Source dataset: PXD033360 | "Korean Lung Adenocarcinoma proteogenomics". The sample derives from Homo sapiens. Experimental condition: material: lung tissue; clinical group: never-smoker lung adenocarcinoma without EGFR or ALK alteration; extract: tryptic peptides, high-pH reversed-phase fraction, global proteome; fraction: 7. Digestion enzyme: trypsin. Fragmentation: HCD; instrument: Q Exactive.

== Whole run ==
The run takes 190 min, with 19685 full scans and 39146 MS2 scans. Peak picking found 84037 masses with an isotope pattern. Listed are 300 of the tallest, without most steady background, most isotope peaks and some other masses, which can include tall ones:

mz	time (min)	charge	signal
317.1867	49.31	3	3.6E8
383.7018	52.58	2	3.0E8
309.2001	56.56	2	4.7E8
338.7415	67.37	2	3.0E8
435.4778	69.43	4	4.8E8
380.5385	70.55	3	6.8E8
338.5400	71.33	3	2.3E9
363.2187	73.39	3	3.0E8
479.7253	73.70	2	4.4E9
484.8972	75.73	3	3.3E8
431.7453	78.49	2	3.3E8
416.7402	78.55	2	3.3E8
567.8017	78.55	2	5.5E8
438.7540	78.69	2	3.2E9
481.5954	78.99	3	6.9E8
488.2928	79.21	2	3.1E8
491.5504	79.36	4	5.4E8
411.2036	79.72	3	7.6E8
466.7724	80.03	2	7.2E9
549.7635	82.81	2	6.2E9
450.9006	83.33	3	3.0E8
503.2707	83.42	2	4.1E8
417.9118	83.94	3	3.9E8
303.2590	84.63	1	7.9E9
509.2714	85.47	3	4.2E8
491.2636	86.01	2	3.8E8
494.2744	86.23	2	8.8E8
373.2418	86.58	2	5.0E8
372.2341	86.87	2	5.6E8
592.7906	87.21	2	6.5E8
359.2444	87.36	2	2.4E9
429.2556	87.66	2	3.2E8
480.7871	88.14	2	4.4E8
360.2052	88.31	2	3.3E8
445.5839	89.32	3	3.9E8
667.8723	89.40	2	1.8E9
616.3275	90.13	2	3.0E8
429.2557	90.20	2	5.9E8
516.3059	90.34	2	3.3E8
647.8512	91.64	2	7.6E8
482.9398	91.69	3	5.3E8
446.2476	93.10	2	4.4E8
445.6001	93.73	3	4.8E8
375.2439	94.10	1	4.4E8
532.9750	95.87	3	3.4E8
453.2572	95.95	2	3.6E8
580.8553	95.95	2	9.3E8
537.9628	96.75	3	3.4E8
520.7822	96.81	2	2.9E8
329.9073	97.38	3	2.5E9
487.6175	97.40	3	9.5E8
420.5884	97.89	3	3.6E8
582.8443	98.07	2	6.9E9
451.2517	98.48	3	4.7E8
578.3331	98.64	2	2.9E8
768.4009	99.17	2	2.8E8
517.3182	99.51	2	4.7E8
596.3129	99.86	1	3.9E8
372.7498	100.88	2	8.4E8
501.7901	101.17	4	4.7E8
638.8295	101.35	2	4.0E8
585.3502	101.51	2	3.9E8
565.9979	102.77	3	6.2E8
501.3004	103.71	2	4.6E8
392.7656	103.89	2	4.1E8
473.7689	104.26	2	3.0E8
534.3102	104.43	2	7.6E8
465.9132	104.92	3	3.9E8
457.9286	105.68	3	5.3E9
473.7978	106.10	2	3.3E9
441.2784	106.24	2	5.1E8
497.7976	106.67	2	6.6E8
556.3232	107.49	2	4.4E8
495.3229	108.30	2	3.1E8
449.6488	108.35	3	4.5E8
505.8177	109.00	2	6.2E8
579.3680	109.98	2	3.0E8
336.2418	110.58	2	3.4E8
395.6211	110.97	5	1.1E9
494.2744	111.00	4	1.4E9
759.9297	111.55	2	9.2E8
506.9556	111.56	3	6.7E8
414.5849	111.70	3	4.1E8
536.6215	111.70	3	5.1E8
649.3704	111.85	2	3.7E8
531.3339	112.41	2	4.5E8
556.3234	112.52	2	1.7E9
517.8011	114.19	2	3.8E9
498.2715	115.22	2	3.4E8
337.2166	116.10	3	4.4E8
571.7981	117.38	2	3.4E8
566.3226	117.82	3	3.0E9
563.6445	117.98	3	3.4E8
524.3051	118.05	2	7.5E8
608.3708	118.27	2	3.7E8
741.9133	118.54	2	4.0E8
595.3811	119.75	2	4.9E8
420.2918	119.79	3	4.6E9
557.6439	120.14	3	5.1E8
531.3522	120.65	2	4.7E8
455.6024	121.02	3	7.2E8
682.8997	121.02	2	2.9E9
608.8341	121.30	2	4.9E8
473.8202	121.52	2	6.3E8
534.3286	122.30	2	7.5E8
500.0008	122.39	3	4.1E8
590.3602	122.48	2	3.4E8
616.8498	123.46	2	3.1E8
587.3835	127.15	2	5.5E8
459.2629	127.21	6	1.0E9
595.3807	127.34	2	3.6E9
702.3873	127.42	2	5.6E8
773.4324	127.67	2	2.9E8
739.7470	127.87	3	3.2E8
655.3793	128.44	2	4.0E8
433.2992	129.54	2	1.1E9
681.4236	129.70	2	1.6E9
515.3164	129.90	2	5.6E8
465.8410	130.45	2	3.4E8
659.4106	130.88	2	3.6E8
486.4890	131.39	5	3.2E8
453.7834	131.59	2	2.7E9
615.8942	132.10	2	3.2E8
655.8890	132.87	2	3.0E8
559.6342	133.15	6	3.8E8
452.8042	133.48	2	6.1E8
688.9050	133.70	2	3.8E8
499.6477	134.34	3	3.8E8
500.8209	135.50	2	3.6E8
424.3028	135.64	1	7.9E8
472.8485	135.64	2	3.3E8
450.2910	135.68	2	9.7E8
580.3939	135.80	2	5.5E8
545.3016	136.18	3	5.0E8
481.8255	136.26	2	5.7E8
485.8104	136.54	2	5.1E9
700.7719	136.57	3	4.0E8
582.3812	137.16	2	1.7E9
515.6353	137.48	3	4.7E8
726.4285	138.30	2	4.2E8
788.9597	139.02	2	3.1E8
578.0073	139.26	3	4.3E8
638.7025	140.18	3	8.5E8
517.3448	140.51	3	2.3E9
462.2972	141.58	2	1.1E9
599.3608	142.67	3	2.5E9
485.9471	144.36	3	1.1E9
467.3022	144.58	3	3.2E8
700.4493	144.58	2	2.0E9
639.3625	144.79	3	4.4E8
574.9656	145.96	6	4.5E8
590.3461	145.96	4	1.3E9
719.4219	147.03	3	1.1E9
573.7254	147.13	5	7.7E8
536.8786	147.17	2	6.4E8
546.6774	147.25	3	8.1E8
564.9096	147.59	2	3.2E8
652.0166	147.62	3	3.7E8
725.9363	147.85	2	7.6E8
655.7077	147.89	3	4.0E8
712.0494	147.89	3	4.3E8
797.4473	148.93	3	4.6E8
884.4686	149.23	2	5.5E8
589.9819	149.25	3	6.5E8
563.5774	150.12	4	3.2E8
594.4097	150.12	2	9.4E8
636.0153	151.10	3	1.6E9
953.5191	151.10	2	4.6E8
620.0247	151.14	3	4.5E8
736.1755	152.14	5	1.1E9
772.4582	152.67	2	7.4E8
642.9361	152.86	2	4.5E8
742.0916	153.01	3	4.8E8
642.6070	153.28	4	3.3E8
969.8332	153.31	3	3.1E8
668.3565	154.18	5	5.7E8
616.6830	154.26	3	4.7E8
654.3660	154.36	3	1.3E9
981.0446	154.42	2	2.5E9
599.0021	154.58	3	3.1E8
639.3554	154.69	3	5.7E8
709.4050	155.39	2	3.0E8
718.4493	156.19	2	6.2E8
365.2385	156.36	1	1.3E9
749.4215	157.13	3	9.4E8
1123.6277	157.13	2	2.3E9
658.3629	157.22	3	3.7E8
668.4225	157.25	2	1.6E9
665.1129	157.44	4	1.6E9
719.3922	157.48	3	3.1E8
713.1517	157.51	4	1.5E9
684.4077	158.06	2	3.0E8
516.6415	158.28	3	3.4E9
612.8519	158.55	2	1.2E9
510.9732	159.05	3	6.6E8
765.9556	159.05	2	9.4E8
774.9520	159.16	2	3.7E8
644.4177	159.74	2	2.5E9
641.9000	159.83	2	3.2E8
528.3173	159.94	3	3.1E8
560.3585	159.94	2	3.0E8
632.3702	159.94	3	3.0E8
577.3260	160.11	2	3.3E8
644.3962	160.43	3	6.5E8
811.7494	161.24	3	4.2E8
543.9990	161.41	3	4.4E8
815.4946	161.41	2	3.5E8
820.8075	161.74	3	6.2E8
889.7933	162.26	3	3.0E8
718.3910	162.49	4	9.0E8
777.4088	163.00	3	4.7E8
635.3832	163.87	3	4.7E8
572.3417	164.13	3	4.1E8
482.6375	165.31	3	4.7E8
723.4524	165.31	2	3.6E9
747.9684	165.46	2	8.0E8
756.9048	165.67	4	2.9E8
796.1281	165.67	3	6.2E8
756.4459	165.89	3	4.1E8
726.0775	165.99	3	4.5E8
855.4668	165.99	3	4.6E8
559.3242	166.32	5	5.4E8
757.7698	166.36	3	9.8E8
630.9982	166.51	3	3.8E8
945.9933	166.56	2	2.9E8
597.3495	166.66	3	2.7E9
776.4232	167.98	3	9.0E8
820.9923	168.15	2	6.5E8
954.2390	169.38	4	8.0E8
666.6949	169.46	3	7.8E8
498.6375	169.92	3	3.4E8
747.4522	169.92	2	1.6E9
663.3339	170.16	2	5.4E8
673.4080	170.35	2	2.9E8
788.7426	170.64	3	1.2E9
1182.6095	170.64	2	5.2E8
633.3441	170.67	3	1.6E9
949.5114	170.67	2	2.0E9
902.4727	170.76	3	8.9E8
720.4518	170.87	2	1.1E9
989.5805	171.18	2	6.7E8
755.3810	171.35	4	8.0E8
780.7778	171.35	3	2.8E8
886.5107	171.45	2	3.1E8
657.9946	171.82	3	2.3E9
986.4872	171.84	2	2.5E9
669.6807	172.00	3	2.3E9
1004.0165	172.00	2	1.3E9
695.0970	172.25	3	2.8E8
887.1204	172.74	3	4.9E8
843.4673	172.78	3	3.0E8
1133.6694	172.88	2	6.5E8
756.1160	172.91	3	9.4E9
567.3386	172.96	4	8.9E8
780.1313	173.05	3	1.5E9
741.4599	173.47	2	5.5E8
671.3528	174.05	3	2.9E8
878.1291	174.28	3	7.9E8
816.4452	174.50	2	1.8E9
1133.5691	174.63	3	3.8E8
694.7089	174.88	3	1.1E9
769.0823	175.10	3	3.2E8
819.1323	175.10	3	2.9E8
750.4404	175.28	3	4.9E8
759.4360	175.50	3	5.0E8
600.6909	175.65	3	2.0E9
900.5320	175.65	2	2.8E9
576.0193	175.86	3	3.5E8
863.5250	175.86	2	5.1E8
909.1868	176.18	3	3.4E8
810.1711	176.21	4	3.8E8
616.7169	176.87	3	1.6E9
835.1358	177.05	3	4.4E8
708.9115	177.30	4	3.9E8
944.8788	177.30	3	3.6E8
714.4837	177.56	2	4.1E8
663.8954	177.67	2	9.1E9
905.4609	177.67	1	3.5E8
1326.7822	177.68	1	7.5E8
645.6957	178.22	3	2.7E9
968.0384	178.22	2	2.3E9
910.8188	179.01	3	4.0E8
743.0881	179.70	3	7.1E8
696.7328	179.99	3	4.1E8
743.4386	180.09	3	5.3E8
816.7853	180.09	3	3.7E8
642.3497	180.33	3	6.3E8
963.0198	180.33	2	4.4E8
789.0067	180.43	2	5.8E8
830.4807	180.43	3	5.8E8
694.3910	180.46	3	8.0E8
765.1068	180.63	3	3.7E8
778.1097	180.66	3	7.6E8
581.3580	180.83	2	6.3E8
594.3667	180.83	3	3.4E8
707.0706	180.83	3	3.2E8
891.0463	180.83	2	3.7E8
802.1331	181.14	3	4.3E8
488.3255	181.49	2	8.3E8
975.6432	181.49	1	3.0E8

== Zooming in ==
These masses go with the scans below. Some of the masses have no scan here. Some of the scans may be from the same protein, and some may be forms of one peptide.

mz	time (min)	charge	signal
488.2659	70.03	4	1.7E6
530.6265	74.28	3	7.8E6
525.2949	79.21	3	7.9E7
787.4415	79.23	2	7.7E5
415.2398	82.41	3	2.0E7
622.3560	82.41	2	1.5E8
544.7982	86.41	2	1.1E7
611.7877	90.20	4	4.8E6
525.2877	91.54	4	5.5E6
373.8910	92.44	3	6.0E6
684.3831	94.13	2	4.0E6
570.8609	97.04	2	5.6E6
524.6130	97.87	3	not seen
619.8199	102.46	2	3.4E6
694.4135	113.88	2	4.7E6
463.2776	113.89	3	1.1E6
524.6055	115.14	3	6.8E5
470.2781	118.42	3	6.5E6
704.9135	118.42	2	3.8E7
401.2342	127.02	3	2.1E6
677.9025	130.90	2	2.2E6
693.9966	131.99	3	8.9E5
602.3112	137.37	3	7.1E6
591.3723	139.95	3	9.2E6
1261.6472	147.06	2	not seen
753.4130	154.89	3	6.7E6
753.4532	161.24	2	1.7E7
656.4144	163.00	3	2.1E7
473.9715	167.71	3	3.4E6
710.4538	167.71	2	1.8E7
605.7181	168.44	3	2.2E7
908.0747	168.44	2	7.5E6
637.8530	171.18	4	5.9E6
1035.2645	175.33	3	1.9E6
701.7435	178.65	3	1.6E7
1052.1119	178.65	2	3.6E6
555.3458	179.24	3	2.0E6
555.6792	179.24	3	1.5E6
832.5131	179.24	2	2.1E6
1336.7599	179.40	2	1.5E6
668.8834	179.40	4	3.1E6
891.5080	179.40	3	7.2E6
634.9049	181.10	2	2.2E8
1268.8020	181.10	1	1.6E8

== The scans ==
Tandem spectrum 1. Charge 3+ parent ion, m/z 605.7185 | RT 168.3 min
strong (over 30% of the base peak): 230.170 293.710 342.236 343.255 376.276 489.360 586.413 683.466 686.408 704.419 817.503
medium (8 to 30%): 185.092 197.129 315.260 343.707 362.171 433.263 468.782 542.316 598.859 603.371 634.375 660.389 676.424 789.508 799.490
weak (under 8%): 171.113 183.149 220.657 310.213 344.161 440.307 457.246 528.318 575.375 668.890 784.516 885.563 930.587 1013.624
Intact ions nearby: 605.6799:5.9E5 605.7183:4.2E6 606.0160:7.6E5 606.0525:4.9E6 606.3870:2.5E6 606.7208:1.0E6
Peak labels: 376.28 y1, 489.36 y2, 586.41 y3, 293.71 y3^2, 683.47 y4, 342.24 y4^2, 784.52 y5, 885.56 y6, 343.26 b1, 440.31 b2, 603.37 b3, 704.42 b4, 817.50 b5, 930.59 b6, 686.41 b4-H2O, 799.49 b5-H2O, 1013.62 b7-H2O, 315.26 a1, 575.38 a3, 676.42 a4, 789.51 a5, 344.16 internal-PYT-H2O, 362.17 internal-PYT, 230.17 intact tag
Ranked matches:
  (tmt)-LPYTIITTPPLK(tmt) [secure]

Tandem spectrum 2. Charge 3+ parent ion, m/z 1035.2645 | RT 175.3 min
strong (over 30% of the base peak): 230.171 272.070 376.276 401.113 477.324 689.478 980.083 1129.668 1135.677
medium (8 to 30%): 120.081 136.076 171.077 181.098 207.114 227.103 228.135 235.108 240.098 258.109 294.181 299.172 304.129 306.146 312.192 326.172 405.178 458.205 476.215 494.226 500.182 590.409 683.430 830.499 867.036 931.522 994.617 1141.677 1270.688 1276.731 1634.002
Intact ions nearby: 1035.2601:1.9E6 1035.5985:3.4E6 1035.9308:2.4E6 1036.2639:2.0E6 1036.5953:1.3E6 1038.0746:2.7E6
Peak labels: 376.28 y1, 477.32 y2, 590.41 y3, 689.48 y4, 1129.67 y8, 1276.73 y9, 1634.00 y10, 867.04 y11^2, 980.08 y13^2, 1135.68 y16^2, 494.23 b5, 171.08 b2-H2O, 258.11 b3-H2O, 405.18 b4-H2O, 476.22 b5-H2O, 207.11 internal-SF-CO, 227.10 internal-PE, 228.14 internal-LN, 235.11 internal-SF, 294.18 internal-LPT-H2O, 299.17 internal-ALN, 306.15 internal-SFA, 312.19 internal-LPT, 326.17 internal-PEV, 683.43 internal-PEVK(tmt), 830.50 internal-PEVK(tmt)F, 120.08 F immonium, 230.17 intact tag
Ranked matches:
  TSSFALNLPTLPEVK(tmt)FPEVDVLTK(tmt) [probable]

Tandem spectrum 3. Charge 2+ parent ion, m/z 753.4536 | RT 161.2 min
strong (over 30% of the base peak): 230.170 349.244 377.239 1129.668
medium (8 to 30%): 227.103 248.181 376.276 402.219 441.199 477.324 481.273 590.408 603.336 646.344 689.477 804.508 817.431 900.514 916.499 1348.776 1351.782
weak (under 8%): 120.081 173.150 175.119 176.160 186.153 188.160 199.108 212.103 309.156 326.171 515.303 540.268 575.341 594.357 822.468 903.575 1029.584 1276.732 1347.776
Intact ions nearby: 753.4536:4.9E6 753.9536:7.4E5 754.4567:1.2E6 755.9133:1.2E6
Compared with scan 2, this peptide measures about 1597.88 Da lighter. Shared peaks include scan 2's y1, y2, y3, y4 and y8.
Peak labels: 376.28 y1, 477.32 y2, 590.41 y3, 689.48 y4, 804.51 y5, 903.58 y6, 1129.67 y8, 377.24 b1, 603.34 b3, 817.43 b5, 916.50 b6, 1029.58 b7, 349.24 a1, 575.34 a3, 199.11 internal-PE-CO, 227.10 internal-PE, 326.17 internal-PEV, 441.20 internal-PEVD, 540.27 internal-PEVDV, 120.08 F immonium, 230.17 intact tag
Ranked matches:
  (tmt)-FPEVDVLTK(tmt) [secure]

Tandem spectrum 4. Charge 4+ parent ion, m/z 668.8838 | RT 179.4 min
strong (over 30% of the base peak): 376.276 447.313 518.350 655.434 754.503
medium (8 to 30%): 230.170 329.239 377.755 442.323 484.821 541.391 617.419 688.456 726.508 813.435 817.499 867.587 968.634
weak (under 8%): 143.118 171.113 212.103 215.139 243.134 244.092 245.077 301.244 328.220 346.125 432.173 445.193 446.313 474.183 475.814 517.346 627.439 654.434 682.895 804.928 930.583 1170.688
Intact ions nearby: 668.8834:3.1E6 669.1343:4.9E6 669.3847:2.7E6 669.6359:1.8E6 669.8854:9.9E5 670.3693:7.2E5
Peak labels: 376.28 y1, 447.31 y2, 518.35 y3, 617.42 y4, 688.46 y5, 817.50 y6, 930.58 y7, 329.24 b1, 442.32 b2, 541.39 b3, 655.43 b4, 754.50 b5, 867.59 b6, 968.63 b7, 1170.69 b9, 301.24 a1, 627.44 a4, 726.51 a5, 143.12 internal-AV-CO, 171.11 internal-AV, 215.14 internal-LT, 243.13 internal-LE, 244.09 internal-DQ, 245.08 internal-ED, 346.13 internal-TED, 432.17 internal-TSDQ, 445.19 internal-TEDV, 474.18 internal-DQTE, 230.17 intact tag
Ranked matches:
  (tmt)-VLVNVLTSDQTEDVLEAVAAK(tmt) [secure]

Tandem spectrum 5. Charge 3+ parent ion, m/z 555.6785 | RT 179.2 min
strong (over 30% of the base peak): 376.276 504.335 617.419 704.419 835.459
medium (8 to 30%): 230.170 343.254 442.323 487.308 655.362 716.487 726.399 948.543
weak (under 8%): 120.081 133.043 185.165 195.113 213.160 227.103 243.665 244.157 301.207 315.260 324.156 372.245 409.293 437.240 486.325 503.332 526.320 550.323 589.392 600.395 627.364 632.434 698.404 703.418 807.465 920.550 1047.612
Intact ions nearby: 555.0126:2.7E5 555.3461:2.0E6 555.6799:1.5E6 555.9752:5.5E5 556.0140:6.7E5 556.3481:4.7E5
Peak labels: 376.28 y1, 504.34 y2, 617.42 y3, 716.49 y4, 343.25 b1, 442.32 b2, 589.39 b3, 704.42 b4, 835.46 b5, 948.54 b6, 1047.61 b7, 486.33 y2-H2O, 487.31 y2-NH3, 244.16 y2-NH3^2, 600.40 y3-NH3, 315.26 a1, 807.47 a5, 920.55 a6, 185.17 internal-LV-CO, 213.16 internal-LV, 120.08 F immonium, 230.17 intact tag
Ranked matches:
  (tmt)-LVFDMLVLQK(tmt) via the M+1 peak [secure]

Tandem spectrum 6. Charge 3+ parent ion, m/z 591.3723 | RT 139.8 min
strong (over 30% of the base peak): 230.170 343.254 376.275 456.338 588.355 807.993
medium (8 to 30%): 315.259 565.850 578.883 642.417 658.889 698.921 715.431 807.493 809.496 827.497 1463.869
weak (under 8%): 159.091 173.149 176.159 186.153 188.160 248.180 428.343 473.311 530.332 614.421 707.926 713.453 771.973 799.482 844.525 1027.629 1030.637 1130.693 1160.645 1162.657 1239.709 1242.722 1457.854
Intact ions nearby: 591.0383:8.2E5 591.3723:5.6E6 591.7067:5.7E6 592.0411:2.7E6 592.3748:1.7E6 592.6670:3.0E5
Peak labels: 376.28 y1, 588.36 y3, 473.31 y4^2, 530.33 y5^2, 1130.69 y6, 565.85 y6^2, 658.89 y7^2, 715.43 y8^2, 343.25 b1, 456.34 b2, 642.42 b3, 713.45 b4, 827.50 b5, 698.92 b8^2, 315.26 a1, 428.34 a2, 614.42 a3, 159.09 W immonium, 230.17 intact tag
Ranked matches:
  (tmt)-LLWANK(tmt)PDK(tmt) [secure]

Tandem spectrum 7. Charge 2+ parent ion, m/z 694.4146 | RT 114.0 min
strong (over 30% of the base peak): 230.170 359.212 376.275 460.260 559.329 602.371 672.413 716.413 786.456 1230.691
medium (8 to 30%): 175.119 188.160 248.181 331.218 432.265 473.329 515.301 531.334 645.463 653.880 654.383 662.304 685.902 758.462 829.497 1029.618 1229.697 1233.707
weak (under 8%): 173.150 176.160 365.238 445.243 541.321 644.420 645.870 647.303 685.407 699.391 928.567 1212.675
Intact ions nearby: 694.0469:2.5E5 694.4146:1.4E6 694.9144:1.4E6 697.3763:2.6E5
Peak labels: 376.28 y1, 602.37 y3, 716.41 y4, 829.50 y5, 928.57 y6, 1029.62 y7, 359.21 b1, 460.26 b2, 559.33 b3, 672.41 b4, 786.46 b5, 699.39 y4-NH3, 541.32 b3-H2O, 331.22 a1, 432.27 a2, 531.33 a3, 644.42 a4, 758.46 a5, 685.41 precursor-H2O^2, 685.90 precursor-NH3^2, 230.17 intact tag
Ranked matches:
  (tmt)-ETVINPEK(tmt) [secure]

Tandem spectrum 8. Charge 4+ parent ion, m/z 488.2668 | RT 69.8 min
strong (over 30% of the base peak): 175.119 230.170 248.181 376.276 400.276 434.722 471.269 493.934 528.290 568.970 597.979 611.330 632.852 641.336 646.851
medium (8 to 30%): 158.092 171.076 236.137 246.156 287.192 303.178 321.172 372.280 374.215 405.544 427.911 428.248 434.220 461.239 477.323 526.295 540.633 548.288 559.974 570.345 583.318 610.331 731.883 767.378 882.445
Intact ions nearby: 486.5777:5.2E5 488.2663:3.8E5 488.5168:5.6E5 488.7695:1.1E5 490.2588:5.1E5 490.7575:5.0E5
Peak labels: 175.12 y1, 246.16 y2, 303.18 y3, 374.22 y4, 471.27 y5, 236.14 y5^2, 528.29 y6, 641.34 y7, 321.17 y7^2, 882.45 y10, 548.29 y12^2, 287.19 b1, 400.28 b2, 570.35 b4, 428.25 b6^2, 493.93 b13^3, 568.97 b16^3, 158.09 y1-NH3, 767.38 y16-NH3^2, 526.30 b8-NH3^2, 611.33 b10-NH3^2, 646.85 b11-NH3^2, 731.88 b13-NH3^2, 372.28 a2, 171.08 internal-P(ox)G, 230.17 intact tag
Ranked matches:
  (tmt)-GLP(ox)GERGRP(ox)GAP(ox)GPAGAR [favoured]

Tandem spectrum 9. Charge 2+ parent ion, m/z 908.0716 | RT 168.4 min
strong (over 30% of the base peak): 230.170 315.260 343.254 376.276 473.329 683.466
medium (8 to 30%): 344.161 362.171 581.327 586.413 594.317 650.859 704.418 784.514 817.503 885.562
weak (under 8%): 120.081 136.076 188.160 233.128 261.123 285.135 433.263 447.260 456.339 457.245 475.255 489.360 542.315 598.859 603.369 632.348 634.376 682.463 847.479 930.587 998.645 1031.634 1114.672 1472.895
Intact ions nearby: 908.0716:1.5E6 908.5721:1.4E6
The same neutral mass as scan 1, at another charge and at about the same time. Recurring here: that scan's b5, b6, y1, y2, y3, y4, y5 and y6.
Peak labels: 376.28 y1, 489.36 y2, 586.41 y3, 683.47 y4, 784.51 y5, 885.56 y6, 998.65 y7, 1472.90 y11, 343.25 b1, 603.37 b3, 704.42 b4, 817.50 b5, 930.59 b6, 1031.63 b7, 1114.67 b8-H2O, 315.26 a1, 233.13 internal-PY-CO, 261.12 internal-PY, 344.16 internal-PYT-H2O, 362.17 internal-PYT, 475.26 internal-PYTI, 136.08 Y immonium, 230.17 intact tag
Ranked matches:
  (tmt)-LPYTIITTPPLK(tmt) [secure]

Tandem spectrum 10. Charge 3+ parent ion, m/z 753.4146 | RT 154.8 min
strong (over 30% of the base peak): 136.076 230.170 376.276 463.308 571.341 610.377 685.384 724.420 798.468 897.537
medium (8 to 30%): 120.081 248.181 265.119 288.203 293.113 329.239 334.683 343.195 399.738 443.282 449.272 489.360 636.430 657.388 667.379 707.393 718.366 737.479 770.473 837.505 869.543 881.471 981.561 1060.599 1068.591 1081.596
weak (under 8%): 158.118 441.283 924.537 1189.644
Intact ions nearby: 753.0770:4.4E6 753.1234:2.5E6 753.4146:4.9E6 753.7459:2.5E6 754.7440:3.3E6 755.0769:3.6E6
Peak labels: 376.28 y1, 463.31 y2, 610.38 y3, 724.42 y4, 837.51 y5, 924.54 y6, 981.56 y7, 1068.59 y8, 329.24 b1, 443.28 b2, 571.34 b3, 685.38 b4, 798.47 b5, 897.54 b6, 1060.60 b7, 1189.64 b8, 707.39 y4-NH3, 667.38 b4-H2O, 657.39 a4, 770.47 a5, 869.54 a6, 265.12 internal-YE-CO, 293.11 internal-YE, 120.08 F immonium, 136.08 Y immonium, 230.17 intact tag
Ranked matches:
  (tmt)-VNQNLVYESGSLNFSK(tmt) via the M+1 peak [secure]

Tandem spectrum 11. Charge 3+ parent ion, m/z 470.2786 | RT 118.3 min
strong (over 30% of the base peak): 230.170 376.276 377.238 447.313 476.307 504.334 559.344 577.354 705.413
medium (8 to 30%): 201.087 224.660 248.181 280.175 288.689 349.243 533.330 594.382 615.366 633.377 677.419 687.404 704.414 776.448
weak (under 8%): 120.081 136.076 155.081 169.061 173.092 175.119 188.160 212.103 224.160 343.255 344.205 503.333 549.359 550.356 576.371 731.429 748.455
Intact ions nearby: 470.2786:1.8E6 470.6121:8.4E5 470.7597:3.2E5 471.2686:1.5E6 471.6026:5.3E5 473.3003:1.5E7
Peak labels: 376.28 y1, 447.31 y2, 224.16 y2^2, 504.33 y3, 633.38 y4, 704.41 y5, 377.24 b1, 476.31 b2, 577.35 b3, 705.41 b4, 776.45 b5, 615.37 y4-H2O, 559.34 b3-H2O, 687.40 b4-H2O, 349.24 a1, 549.36 a3, 677.42 a4, 748.46 a5, 173.09 internal-AE-CO, 201.09 internal-AE, 120.08 F immonium, 230.17 intact tag
Ranked matches:
  (tmt)-FVTQAEGAK(tmt) [secure]

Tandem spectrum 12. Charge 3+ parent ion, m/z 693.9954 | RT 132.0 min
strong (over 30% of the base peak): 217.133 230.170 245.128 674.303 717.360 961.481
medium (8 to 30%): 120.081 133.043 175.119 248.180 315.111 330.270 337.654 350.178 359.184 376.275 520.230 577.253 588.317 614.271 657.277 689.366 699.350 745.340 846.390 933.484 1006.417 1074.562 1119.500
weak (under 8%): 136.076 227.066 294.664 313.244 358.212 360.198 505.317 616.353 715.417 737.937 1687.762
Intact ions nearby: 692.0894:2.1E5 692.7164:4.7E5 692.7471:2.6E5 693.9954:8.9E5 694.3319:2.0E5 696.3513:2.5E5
Peak labels: 175.12 y1, 360.20 y3, 520.23 y4, 577.25 y5, 674.30 y6, 337.65 y6^2, 745.34 y7, 846.39 y8, 1006.42 y9, 1119.50 y10, 717.36 b4, 359.18 b4^2, 961.48 b6, 1074.56 b7, 657.28 y6-NH3, 227.07 b2-H2O, 699.35 b4-H2O, 350.18 b4-H2O^2, 689.37 a4, 933.48 a6, 217.13 internal-PF-CO, 245.13 internal-PF, 315.11 internal-PGC(cam), 358.21 internal-PFL, 588.32 internal-DDK(tmt), 120.08 F immonium, 133.04 C(cam) immonium, 230.17 intact tag
Ranked matches:
  (ac)-SDDK(tmt)PFLC(cam)TAPGC(cam)GQR [secure]

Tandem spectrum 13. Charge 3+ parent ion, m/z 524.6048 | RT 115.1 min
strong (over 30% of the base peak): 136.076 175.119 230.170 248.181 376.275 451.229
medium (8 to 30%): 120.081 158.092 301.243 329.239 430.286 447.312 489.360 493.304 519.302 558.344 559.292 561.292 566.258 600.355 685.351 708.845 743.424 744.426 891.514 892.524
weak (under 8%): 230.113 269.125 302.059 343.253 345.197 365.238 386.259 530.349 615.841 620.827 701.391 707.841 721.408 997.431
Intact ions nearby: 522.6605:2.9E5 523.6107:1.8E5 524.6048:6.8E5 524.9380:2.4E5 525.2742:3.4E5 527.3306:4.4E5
Peak labels: 175.12 y1, 451.23 y3, 566.26 y4, 329.24 b1, 430.29 b2, 558.34 b3, 721.41 b4, 561.29 b7^2, 158.09 y1-NH3, 997.43 y7-NH3, 301.24 a1, 530.35 a3, 120.08 F immonium, 136.08 Y immonium, 230.17 intact tag
Ranked matches:
  (tmt)-VTQYERDFER [secure]

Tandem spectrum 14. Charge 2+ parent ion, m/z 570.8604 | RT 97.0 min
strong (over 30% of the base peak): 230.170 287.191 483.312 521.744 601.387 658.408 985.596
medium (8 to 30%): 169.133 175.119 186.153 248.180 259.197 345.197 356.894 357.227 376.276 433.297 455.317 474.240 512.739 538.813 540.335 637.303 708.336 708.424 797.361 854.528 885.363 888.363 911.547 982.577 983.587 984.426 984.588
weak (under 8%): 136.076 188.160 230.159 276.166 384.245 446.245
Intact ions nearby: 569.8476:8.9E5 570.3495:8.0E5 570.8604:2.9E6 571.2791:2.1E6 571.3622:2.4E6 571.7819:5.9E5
Peak labels: 376.28 y1, 433.30 y2, 601.39 y4, 658.41 y5, 854.53 y7, 287.19 b1, 384.25 b2, 483.31 b3, 540.34 b4, 708.42 b6, 259.20 a1, 455.32 a3, 230.17 intact tag
Ranked matches:
  (tmt)-GPVGPAGK(tmt) [secure]

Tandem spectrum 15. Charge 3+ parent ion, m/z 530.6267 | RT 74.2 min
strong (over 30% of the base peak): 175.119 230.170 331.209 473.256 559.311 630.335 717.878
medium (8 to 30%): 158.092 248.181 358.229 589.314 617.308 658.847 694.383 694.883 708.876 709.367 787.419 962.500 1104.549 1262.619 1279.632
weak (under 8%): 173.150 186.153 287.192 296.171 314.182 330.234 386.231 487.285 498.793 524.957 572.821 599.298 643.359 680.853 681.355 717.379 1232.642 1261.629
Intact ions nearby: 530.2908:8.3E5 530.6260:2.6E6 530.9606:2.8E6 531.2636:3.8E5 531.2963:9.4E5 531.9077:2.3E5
Peak labels: 175.12 y1, 331.21 y3, 487.29 y7^2, 559.31 y9^2, 1232.64 y10, 287.19 b1, 358.23 b2, 473.26 b3, 617.31 b5, 572.82 b8^2, 630.34 b9^2, 658.85 b10^2, 158.09 y1-NH3, 314.18 y3-NH3, 599.30 b5-H2O, 330.23 a2, 589.31 a5, 643.36 internal-P(ox)GK(tmt)D, 230.17 intact tag
Ranked matches:
  (tmt)-GADGSP(ox)GK(tmt)DGVR [favoured]

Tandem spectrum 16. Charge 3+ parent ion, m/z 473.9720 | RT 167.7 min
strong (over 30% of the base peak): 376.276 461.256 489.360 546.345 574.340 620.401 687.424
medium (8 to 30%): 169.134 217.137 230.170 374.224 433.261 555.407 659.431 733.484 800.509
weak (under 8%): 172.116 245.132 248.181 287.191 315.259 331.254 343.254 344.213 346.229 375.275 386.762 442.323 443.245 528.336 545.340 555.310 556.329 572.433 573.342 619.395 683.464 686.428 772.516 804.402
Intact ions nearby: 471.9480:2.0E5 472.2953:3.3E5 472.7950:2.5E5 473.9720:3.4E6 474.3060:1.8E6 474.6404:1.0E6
Peak labels: 376.28 y1, 489.36 y2, 620.40 y3, 733.48 y4, 287.19 b1, 374.22 b2, 461.26 b3, 574.34 b4, 687.42 b5, 800.51 b6, 443.25 b3-H2O, 556.33 b4-H2O, 346.23 a2, 433.26 a3, 546.35 a4, 659.43 a5, 772.52 a6, 217.14 internal-LM-CO, 245.13 internal-LM, 230.17 intact tag
Ranked matches:
  (tmt)-GSSLLLMLK(tmt) [secure]

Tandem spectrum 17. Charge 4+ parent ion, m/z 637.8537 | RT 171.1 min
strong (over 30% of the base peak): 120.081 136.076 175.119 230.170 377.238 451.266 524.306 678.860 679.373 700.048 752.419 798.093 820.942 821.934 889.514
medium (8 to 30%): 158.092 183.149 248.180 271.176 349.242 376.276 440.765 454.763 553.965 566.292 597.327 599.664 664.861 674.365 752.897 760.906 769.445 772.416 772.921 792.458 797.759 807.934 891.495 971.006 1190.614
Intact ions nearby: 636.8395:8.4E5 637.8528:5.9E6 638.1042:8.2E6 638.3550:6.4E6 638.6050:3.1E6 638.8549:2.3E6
Peak labels: 175.12 y1, 451.27 y3, 566.29 y4, 679.37 y5, 792.46 y6, 889.51 y7, 772.42 y12^2, 820.94 y13^2, 599.66 y14^3, 377.24 b1, 524.31 b2, 752.42 b4, 454.76 b5^2, 597.33 b8^2, 678.86 b9^2, 553.97 b11^3, 700.05 b15^3, 158.09 y1-NH3, 271.18 y2-NH3, 891.50 b5-NH3, 821.93 b11-NH3^2, 349.24 a1, 120.08 F immonium, 136.08 Y immonium, 230.17 intact tag, 772.92 y12^2 iso1
Ranked matches:
  (tmt)-FFIDRPSTYFRPILDYLR [secure]

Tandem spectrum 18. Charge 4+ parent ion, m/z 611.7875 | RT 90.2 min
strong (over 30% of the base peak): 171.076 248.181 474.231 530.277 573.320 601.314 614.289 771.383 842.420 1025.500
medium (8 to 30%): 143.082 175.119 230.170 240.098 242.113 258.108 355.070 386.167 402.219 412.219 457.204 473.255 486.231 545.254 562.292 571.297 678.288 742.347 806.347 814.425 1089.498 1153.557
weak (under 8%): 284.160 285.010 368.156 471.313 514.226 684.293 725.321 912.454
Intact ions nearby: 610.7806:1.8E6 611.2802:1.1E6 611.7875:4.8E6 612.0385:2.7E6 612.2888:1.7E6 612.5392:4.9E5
Peak labels: 175.12 y1, 474.23 y4, 678.29 y6, 806.35 y7, 1089.50 y10, 545.25 y10^2, 402.22 b2, 473.26 b3, 530.28 b4, 601.31 b5, 771.38 b7, 842.42 b8, 457.20 y4-NH3, 614.29 y6-CH4SO, 742.35 y7-CH4SO, 912.45 y9-CH4SO, 1025.50 y10-CH4SO, 1153.56 y12-CH4SO, 573.32 a5, 814.43 a8, 143.08 internal-P(ox)G-CO, 171.08 internal-P(ox)G, 240.10 internal-P(ox)GS-H2O, 242.11 internal-GAP(ox), 258.11 internal-P(ox)GS, 284.16 internal-P(ox)GL, 386.17 internal-P(ox)GSQ, 412.22 internal-P(ox)GLQ, 514.23 internal-P(ox)GSQGA, 230.17 intact tag
Ranked matches:
  (tmt)-GDAGAP(ox)GAP(ox)GSQGAP(ox)GLQGM(ox)P(ox)GER [uncertain]

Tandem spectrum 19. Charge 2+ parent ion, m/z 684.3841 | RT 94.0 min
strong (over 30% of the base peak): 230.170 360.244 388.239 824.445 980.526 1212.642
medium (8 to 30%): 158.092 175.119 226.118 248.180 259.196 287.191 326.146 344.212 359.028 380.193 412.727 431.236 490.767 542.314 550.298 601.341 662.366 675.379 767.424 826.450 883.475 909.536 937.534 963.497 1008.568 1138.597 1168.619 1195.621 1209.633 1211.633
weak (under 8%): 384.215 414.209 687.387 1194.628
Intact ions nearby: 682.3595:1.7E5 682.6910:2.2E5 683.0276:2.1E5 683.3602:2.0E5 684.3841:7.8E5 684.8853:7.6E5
Peak labels: 175.12 y1, 431.24 y4, 601.34 y6, 826.45 y8, 883.48 y9, 980.53 y10, 490.77 y10^2, 287.19 b1, 388.24 b2, 542.31 b4, 767.42 b6, 824.45 b7, 937.53 b8, 1008.57 b9, 158.09 y1-NH3, 414.21 y4-NH3, 963.50 y10-NH3, 259.20 a1, 360.24 a2, 909.54 a8, 675.38 precursor-H2O^2, 226.12 internal-PQ, 380.19 internal-PGPQ, 550.30 internal-PGPQGI, 230.17 intact tag
Ranked matches:
  (tmt)-GTPGPQGIAGQR [secure]

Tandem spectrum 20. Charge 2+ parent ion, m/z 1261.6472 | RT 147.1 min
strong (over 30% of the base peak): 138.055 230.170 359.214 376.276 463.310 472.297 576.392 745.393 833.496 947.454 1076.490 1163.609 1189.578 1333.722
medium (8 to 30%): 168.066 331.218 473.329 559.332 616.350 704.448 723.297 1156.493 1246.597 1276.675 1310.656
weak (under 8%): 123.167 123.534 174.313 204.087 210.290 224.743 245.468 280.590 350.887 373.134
Peak labels: 376.28 y1, 463.31 y2, 576.39 y3, 704.45 y4, 833.50 y5, 1163.61 y8, 1333.72 y10, 359.21 b1, 472.30 b2, 559.33 b3, 616.35 b4, 745.39 b5, 947.45 b7, 1076.49 b8, 1189.58 b9, 1246.60 b10, 331.22 a1, 373.13 internal-QDE, 230.17 intact tag
Ranked matches:
  (tmt)-ELSGESDELGISQDEQLSK(tmt) [secure]

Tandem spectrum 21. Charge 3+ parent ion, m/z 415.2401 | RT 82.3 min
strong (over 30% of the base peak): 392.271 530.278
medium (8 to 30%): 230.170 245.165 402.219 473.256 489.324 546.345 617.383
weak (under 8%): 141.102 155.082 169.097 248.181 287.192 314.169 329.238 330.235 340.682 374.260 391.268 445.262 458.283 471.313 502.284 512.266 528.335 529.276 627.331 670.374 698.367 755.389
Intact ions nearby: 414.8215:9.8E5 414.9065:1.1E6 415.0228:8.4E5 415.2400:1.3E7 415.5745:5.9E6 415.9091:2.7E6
Peak labels: 489.32 y2, 245.17 y2^2, 546.35 y3, 617.38 y4, 287.19 b1, 402.22 b2, 473.26 b3, 530.28 b4, 627.33 b5, 698.37 b6, 755.39 b7, 471.31 y2-H2O, 528.34 y3-H2O, 512.27 b4-H2O, 445.26 a3, 502.28 a4, 670.37 a6, 141.10 internal-PA-CO, 155.08 internal-GP, 169.10 internal-PA, 230.17 intact tag
Ranked matches:
  (tmt)-GDAGPAGP(ox)K(tmt) [probable]

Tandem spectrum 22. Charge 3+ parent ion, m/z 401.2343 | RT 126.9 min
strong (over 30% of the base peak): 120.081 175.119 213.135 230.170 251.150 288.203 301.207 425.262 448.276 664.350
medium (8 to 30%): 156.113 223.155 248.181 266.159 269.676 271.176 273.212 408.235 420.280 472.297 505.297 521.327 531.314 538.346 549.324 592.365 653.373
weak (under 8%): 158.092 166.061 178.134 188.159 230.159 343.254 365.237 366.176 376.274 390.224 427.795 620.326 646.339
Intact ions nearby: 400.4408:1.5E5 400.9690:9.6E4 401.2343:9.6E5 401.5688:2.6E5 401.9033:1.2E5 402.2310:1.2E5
Peak labels: 175.12 y1, 288.20 y2, 425.26 y3, 213.14 y3^2, 538.35 y4, 269.68 y4^2, 653.37 y5, 301.21 b1, 448.28 b2, 549.32 b3, 664.35 b4, 158.09 y1-NH3, 271.18 y2-NH3, 408.24 y3-NH3, 531.31 b3-H2O, 646.34 b4-H2O, 273.21 a1, 420.28 a2, 521.33 a3, 223.16 internal-LH-CO, 251.15 internal-LH, 366.18 internal-DLH, 120.08 F immonium, 230.17 intact tag
Ranked matches:
  (tmt)-AFTDLHLR [secure]

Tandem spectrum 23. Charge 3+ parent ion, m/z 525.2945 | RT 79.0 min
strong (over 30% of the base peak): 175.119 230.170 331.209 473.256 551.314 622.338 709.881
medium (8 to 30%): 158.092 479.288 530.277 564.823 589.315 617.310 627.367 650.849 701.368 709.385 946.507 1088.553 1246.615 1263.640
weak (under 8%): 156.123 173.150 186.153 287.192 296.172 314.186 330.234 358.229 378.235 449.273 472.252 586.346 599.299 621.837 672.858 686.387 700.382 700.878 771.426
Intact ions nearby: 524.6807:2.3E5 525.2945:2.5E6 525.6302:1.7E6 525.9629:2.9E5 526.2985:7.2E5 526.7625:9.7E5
Peak labels: 175.12 y1, 331.21 y3, 479.29 y7^2, 551.31 y9^2, 287.19 b1, 358.23 b2, 473.26 b3, 530.28 b4, 617.31 b5, 564.82 b8^2, 622.34 b9^2, 650.85 b10^2, 700.38 b11^2, 158.09 y1-NH3, 314.19 y3-NH3, 599.30 b5-H2O, 330.23 a2, 589.32 a5, 627.37 internal-PGK(tmt)D, 230.17 intact tag, 700.88 b11^2 iso1
Ranked matches:
  (tmt)-GADGSPGK(tmt)DGVR [secure]

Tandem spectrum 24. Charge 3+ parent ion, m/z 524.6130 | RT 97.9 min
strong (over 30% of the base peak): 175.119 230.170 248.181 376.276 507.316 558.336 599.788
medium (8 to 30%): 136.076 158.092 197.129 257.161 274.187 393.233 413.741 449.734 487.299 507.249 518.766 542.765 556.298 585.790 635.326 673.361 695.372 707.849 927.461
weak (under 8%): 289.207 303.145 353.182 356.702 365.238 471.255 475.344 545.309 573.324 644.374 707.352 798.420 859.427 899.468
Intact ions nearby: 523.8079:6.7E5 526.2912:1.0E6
Peak labels: 175.12 y1, 274.19 y2, 487.30 y4, 558.34 y5, 673.36 y6, 859.43 y8, 393.23 b1, 556.30 b2, 356.70 b3^2, 449.73 b5^2, 507.25 b6^2, 542.77 b7^2, 599.79 b8^2, 158.09 y1-NH3, 257.16 y2-NH3, 695.37 b3-NH3, 365.24 a1, 136.08 Y immonium, 230.17 intact tag
Ranked matches:
  (tmt)-YYRADDANVVR via the M+1 peak [secure]

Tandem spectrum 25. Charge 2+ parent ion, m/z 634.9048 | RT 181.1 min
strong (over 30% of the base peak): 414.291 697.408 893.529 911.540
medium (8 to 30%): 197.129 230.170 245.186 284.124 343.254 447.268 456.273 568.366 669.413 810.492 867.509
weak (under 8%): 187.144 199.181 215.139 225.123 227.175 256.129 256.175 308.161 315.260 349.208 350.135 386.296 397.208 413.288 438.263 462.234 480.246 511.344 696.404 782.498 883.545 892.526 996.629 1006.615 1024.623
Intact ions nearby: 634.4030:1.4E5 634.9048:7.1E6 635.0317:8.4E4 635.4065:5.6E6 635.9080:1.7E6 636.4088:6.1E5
Peak labels: 245.19 y2, 343.25 b1, 414.29 b2, 511.34 b3, 568.37 b4, 697.41 b5, 810.49 b6, 911.54 b7, 1024.62 b8, 227.18 y2-H2O, 893.53 b7-H2O, 1006.62 b8-H2O, 315.26 a1, 386.30 a2, 669.41 a5, 782.50 a6, 883.55 a7, 996.63 a8, 187.14 internal-LT-CO, 197.13 internal-LT-H2O, 215.14 internal-LT, 284.12 internal-PGE, 397.21 internal-PGEL, 230.17 intact tag
Ranked matches:
  (tmt)-LAPGELTIIL [secure]

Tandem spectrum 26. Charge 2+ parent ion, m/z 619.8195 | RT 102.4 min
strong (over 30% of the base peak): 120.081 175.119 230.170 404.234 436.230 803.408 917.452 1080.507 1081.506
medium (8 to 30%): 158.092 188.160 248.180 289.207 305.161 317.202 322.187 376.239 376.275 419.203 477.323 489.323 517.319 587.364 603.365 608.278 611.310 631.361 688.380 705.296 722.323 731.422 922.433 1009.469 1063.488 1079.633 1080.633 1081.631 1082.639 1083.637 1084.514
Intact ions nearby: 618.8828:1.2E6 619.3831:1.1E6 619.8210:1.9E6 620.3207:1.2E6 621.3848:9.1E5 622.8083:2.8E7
Peak labels: 175.12 y1, 322.19 y2, 436.23 y3, 608.28 y5, 722.32 y6, 922.43 y8, 317.20 b1, 404.23 b2, 517.32 b3, 631.36 b4, 688.38 b5, 803.41 b6, 917.45 b7, 158.09 y1-NH3, 305.16 y2-NH3, 419.20 y3-NH3, 705.30 y6-NH3, 289.21 a1, 376.24 a2, 489.32 a3, 603.37 a4, 611.31 precursor-NH3^2, 120.08 F immonium, 230.17 intact tag
Ranked matches:
  (tmt)-SSLNGDNFR [secure]

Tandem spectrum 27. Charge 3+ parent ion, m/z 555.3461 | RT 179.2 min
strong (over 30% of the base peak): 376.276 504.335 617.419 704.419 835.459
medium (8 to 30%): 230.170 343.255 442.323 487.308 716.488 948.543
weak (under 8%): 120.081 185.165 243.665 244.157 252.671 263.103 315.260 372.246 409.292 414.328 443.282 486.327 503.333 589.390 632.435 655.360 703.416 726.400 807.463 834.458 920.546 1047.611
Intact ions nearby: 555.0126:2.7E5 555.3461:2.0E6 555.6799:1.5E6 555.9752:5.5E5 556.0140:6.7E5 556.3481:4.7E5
Peak labels: 376.28 y1, 504.34 y2, 252.67 y2^2, 617.42 y3, 716.49 y4, 343.26 b1, 442.32 b2, 589.39 b3, 704.42 b4, 835.46 b5, 948.54 b6, 1047.61 b7, 486.33 y2-H2O, 487.31 y2-NH3, 244.16 y2-NH3^2, 315.26 a1, 414.33 a2, 807.46 a5, 920.55 a6, 263.10 internal-FD, 120.08 F immonium, 230.17 intact tag
Ranked matches:
  (tmt)-LVFDMLVLQK(tmt) [secure]

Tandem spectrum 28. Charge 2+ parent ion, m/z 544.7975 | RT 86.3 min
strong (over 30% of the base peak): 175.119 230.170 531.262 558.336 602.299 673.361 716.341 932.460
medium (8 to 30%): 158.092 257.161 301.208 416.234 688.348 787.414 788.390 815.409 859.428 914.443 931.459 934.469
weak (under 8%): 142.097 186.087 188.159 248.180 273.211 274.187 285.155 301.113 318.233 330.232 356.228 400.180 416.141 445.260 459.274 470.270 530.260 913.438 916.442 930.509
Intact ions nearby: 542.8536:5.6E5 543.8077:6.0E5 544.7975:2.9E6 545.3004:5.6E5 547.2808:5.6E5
Peak labels: 175.12 y1, 274.19 y2, 558.34 y5, 673.36 y6, 788.39 y7, 301.21 b1, 416.23 b2, 531.26 b3, 602.30 b4, 716.34 b5, 815.41 b6, 158.09 y1-NH3, 257.16 y2-NH3, 356.23 y3-NH3, 470.27 y4-NH3, 273.21 a1, 688.35 a5, 787.41 a6, 186.09 internal-AN, 285.16 internal-ANV, 301.11 internal-DAN, 400.18 internal-DANV, 416.14 internal-DDAN, 230.17 intact tag
Ranked matches:
  (tmt)-ADDANVVR [secure]

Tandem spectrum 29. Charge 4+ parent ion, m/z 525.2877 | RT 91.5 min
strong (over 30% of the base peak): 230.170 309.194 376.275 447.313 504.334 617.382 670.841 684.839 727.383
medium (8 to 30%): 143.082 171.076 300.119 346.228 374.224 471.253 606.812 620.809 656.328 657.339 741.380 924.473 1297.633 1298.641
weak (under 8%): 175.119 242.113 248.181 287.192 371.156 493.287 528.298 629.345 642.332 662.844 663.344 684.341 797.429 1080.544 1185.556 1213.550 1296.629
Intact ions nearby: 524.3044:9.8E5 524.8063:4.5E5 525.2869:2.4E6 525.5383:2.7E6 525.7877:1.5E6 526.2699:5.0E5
Peak labels: 376.28 y1, 447.31 y2, 504.33 y3, 617.38 y4, 309.19 y4^2, 287.19 b1, 374.22 b2, 528.30 b4, 657.34 b5, 471.25 b8^2, 620.81 b11^2, 656.33 b12^2, 684.84 b13^2, 741.38 b14^2, 924.47 b8-NH3, 346.23 a2, 629.35 a5, 143.08 internal-P(ox)G-CO, 171.08 internal-P(ox)G, 242.11 internal-SPG, 300.12 internal-P(ox)GE, 371.16 internal-SPGE, 230.17 intact tag
Ranked matches:
  (tmt)-GSPGEAGRP(ox)GEAGLP(ox)GAK(tmt) [favoured]

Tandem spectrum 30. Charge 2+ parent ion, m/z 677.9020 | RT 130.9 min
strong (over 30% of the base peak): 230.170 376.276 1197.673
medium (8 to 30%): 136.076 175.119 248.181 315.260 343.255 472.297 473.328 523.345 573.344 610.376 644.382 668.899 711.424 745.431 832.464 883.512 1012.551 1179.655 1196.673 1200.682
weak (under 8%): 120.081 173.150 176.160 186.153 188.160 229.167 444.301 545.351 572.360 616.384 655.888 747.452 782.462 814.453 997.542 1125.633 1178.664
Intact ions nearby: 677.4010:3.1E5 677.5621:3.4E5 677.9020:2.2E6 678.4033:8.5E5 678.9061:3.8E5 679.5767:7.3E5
Peak labels: 376.28 y1, 523.35 y2, 610.38 y3, 711.42 y4, 782.46 y5, 883.51 y6, 1012.55 y7, 343.26 b1, 472.30 b2, 573.34 b3, 644.38 b4, 745.43 b5, 832.46 b6, 814.45 b6-H2O, 315.26 a1, 444.30 a2, 545.35 a3, 616.38 a4, 668.90 precursor-H2O^2, 120.08 F immonium, 230.17 intact tag
Ranked matches:
  (tmt)-IETATSFK(tmt) [secure]

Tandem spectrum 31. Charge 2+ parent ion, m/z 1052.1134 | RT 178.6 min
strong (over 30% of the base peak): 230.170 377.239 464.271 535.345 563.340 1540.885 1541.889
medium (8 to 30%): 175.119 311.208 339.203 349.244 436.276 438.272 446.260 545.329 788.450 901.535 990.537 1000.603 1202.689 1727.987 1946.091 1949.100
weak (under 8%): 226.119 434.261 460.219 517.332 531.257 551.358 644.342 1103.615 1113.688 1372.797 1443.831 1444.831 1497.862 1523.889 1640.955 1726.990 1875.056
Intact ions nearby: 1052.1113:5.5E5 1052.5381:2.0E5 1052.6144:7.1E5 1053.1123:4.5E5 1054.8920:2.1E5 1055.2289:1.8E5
Peak labels: 175.12 y1, 990.54 y9, 1103.62 y10, 1202.69 y11, 1372.80 y13, 1443.83 y14, 1540.89 y15, 1726.99 y17, 377.24 b1, 464.27 b2, 563.34 b3, 788.45 b6, 901.54 b7, 1000.60 b8, 1113.69 b9, 1444.83 b12, 446.26 b2-H2O, 545.33 b3-H2O, 349.24 a1, 436.28 a2, 535.35 a3, 226.12 internal-PAG, 339.20 internal-PAGI, 438.27 internal-PAGIV, 460.22 internal-PSFQ, 531.26 internal-PSFQA, 551.36 internal-PAGIVI, 644.34 internal-PSFQAL, 230.17 intact tag, 1541.89 y15 iso1, 1727.99 y17 iso1
Ranked matches:
  (tmt)-FSVPAGIVIPSFQALTAR [secure]

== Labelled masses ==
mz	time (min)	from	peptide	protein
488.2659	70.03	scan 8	(tmt)-GLP(ox)GERGRP(ox)GAP(ox)GPAGAR (uncertain)	COL1A1, if the peptide is right
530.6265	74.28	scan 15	(tmt)-GADGSP(ox)GK(tmt)DGVR (uncertain)	COL1A1, if the peptide is right
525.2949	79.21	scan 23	(tmt)-GADGSPGK(tmt)DGVR	COL1A1
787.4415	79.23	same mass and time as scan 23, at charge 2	(tmt)-GADGSPGK(tmt)DGVR	COL1A1
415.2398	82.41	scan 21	(tmt)-GDAGPAGP(ox)K(tmt)	COL1A1
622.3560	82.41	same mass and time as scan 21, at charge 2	(tmt)-GDAGPAGP(ox)K(tmt)	COL1A1
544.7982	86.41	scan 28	(tmt)-ADDANVVR	COL1A1
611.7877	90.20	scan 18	(tmt)-GDAGAP(ox)GAP(ox)GSQGAP(ox)GLQGM(ox)P(ox)GER (only a guess)	COL1A1, if the peptide is right
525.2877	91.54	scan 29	(tmt)-GSPGEAGRP(ox)GEAGLP(ox)GAK(tmt) (uncertain)	COL1A1, if the peptide is right
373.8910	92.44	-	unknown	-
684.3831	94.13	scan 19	(tmt)-GTPGPQGIAGQR	COL1A1
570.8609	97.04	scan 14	(tmt)-GPVGPAGK(tmt)	COL1A1 (or a close relative)
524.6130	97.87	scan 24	(tmt)-YYRADDANVVR via the M+1 peak	COL1A1
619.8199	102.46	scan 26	(tmt)-SSLNGDNFR	LNPEP
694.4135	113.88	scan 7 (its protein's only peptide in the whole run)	(tmt)-ETVINPEK(tmt)	TC2N (rests on one peptide)
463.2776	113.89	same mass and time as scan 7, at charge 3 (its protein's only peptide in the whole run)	(tmt)-ETVINPEK(tmt)	TC2N (rests on one peptide)
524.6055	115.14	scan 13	(tmt)-VTQYERDFER	SNX1
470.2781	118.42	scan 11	(tmt)-FVTQAEGAK(tmt)	APOB
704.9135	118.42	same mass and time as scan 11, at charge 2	(tmt)-FVTQAEGAK(tmt)	APOB
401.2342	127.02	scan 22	(tmt)-AFTDLHLR	APOB
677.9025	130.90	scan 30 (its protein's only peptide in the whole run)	(tmt)-IETATSFK(tmt)	MBOAT1 (rests on one peptide)
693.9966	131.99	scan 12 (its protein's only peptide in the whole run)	(ac)-SDDK(tmt)PFLC(cam)TAPGC(cam)GQR	ATF2 (rests on one peptide)
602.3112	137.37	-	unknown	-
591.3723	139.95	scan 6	(tmt)-LLWANK(tmt)PDK(tmt)	SNX1
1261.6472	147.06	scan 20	(tmt)-ELSGESDELGISQDEQLSK(tmt)	SH3KBP1
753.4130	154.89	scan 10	(tmt)-VNQNLVYESGSLNFSK(tmt) via the M+1 peak	APOB
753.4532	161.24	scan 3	(tmt)-FPEVDVLTK(tmt)	APOB
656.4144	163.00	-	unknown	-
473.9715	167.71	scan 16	(tmt)-GSSLLLMLK(tmt)	LNPEP
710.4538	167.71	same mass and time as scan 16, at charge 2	(tmt)-GSSLLLMLK(tmt)	LNPEP
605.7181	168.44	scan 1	(tmt)-LPYTIITTPPLK(tmt)	APOB
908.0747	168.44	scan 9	(tmt)-LPYTIITTPPLK(tmt)	APOB
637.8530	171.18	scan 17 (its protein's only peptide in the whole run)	(tmt)-FFIDRPSTYFRPILDYLR	KCTD14 (rests on one peptide)
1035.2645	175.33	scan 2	TSSFALNLPTLPEVK(tmt)FPEVDVLTK(tmt)	APOB
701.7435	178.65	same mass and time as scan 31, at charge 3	(tmt)-FSVPAGIVIPSFQALTAR	APOB
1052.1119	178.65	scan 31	(tmt)-FSVPAGIVIPSFQALTAR	APOB
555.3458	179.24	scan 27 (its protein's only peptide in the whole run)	(tmt)-LVFDMLVLQK(tmt)	XPO4 (rests on one peptide)
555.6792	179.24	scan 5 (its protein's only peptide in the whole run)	(tmt)-LVFDMLVLQK(tmt) via the M+1 peak	XPO4 (rests on one peptide)
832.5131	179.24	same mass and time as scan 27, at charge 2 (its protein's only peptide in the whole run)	(tmt)-LVFDMLVLQK(tmt)	XPO4 (rests on one peptide)
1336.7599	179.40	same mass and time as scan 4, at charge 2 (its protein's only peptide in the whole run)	(tmt)-VLVNVLTSDQTEDVLEAVAAK(tmt)	SNX17 (rests on one peptide)
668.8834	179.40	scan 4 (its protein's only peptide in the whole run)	(tmt)-VLVNVLTSDQTEDVLEAVAAK(tmt)	SNX17 (rests on one peptide)
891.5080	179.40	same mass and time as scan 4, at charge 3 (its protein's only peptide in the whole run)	(tmt)-VLVNVLTSDQTEDVLEAVAAK(tmt)	SNX17 (rests on one peptide)
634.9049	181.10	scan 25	(tmt)-LAPGELTIIL	APOB
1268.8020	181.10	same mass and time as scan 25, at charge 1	(tmt)-LAPGELTIIL	APOB

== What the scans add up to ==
- Scans 1, 2, 3, 9, 10, 11, 22, 25 and 31: 8 peptides of Apolipoprotein B-100 (APOB, P04114). These scans cover residues 1035-1043, 2970-2985, 3137-3148, 3776-3799, 3869-3886, 3982-3989 and 4554-4563 of its 4563 residues.
- Scans 6 and 13: 2 peptides of Sorting nexin-1 (SNX1, Q13596). These scans cover residues 437-445 and 460-469 of its 522 residues.
- Scans 14, 19, 21, 23, 24 and 28: 6 peptides of Collagen alpha-1(I) chain (COL1A1, P02452). These scans cover residues 278-286, 752-763, 947-958, 1055-1062 and 1215-1225 of its 1464 residues. 1 of the peptides could also come from a close relative. Scans 8, 15, 18 and 29 may belong here too.
- Scans 16 and 26: 2 peptides of Leucyl-cystinyl aminopeptidase (LNPEP, Q9UIQ6). These scans cover residues 552-560 and 912-920 of its 1025 residues.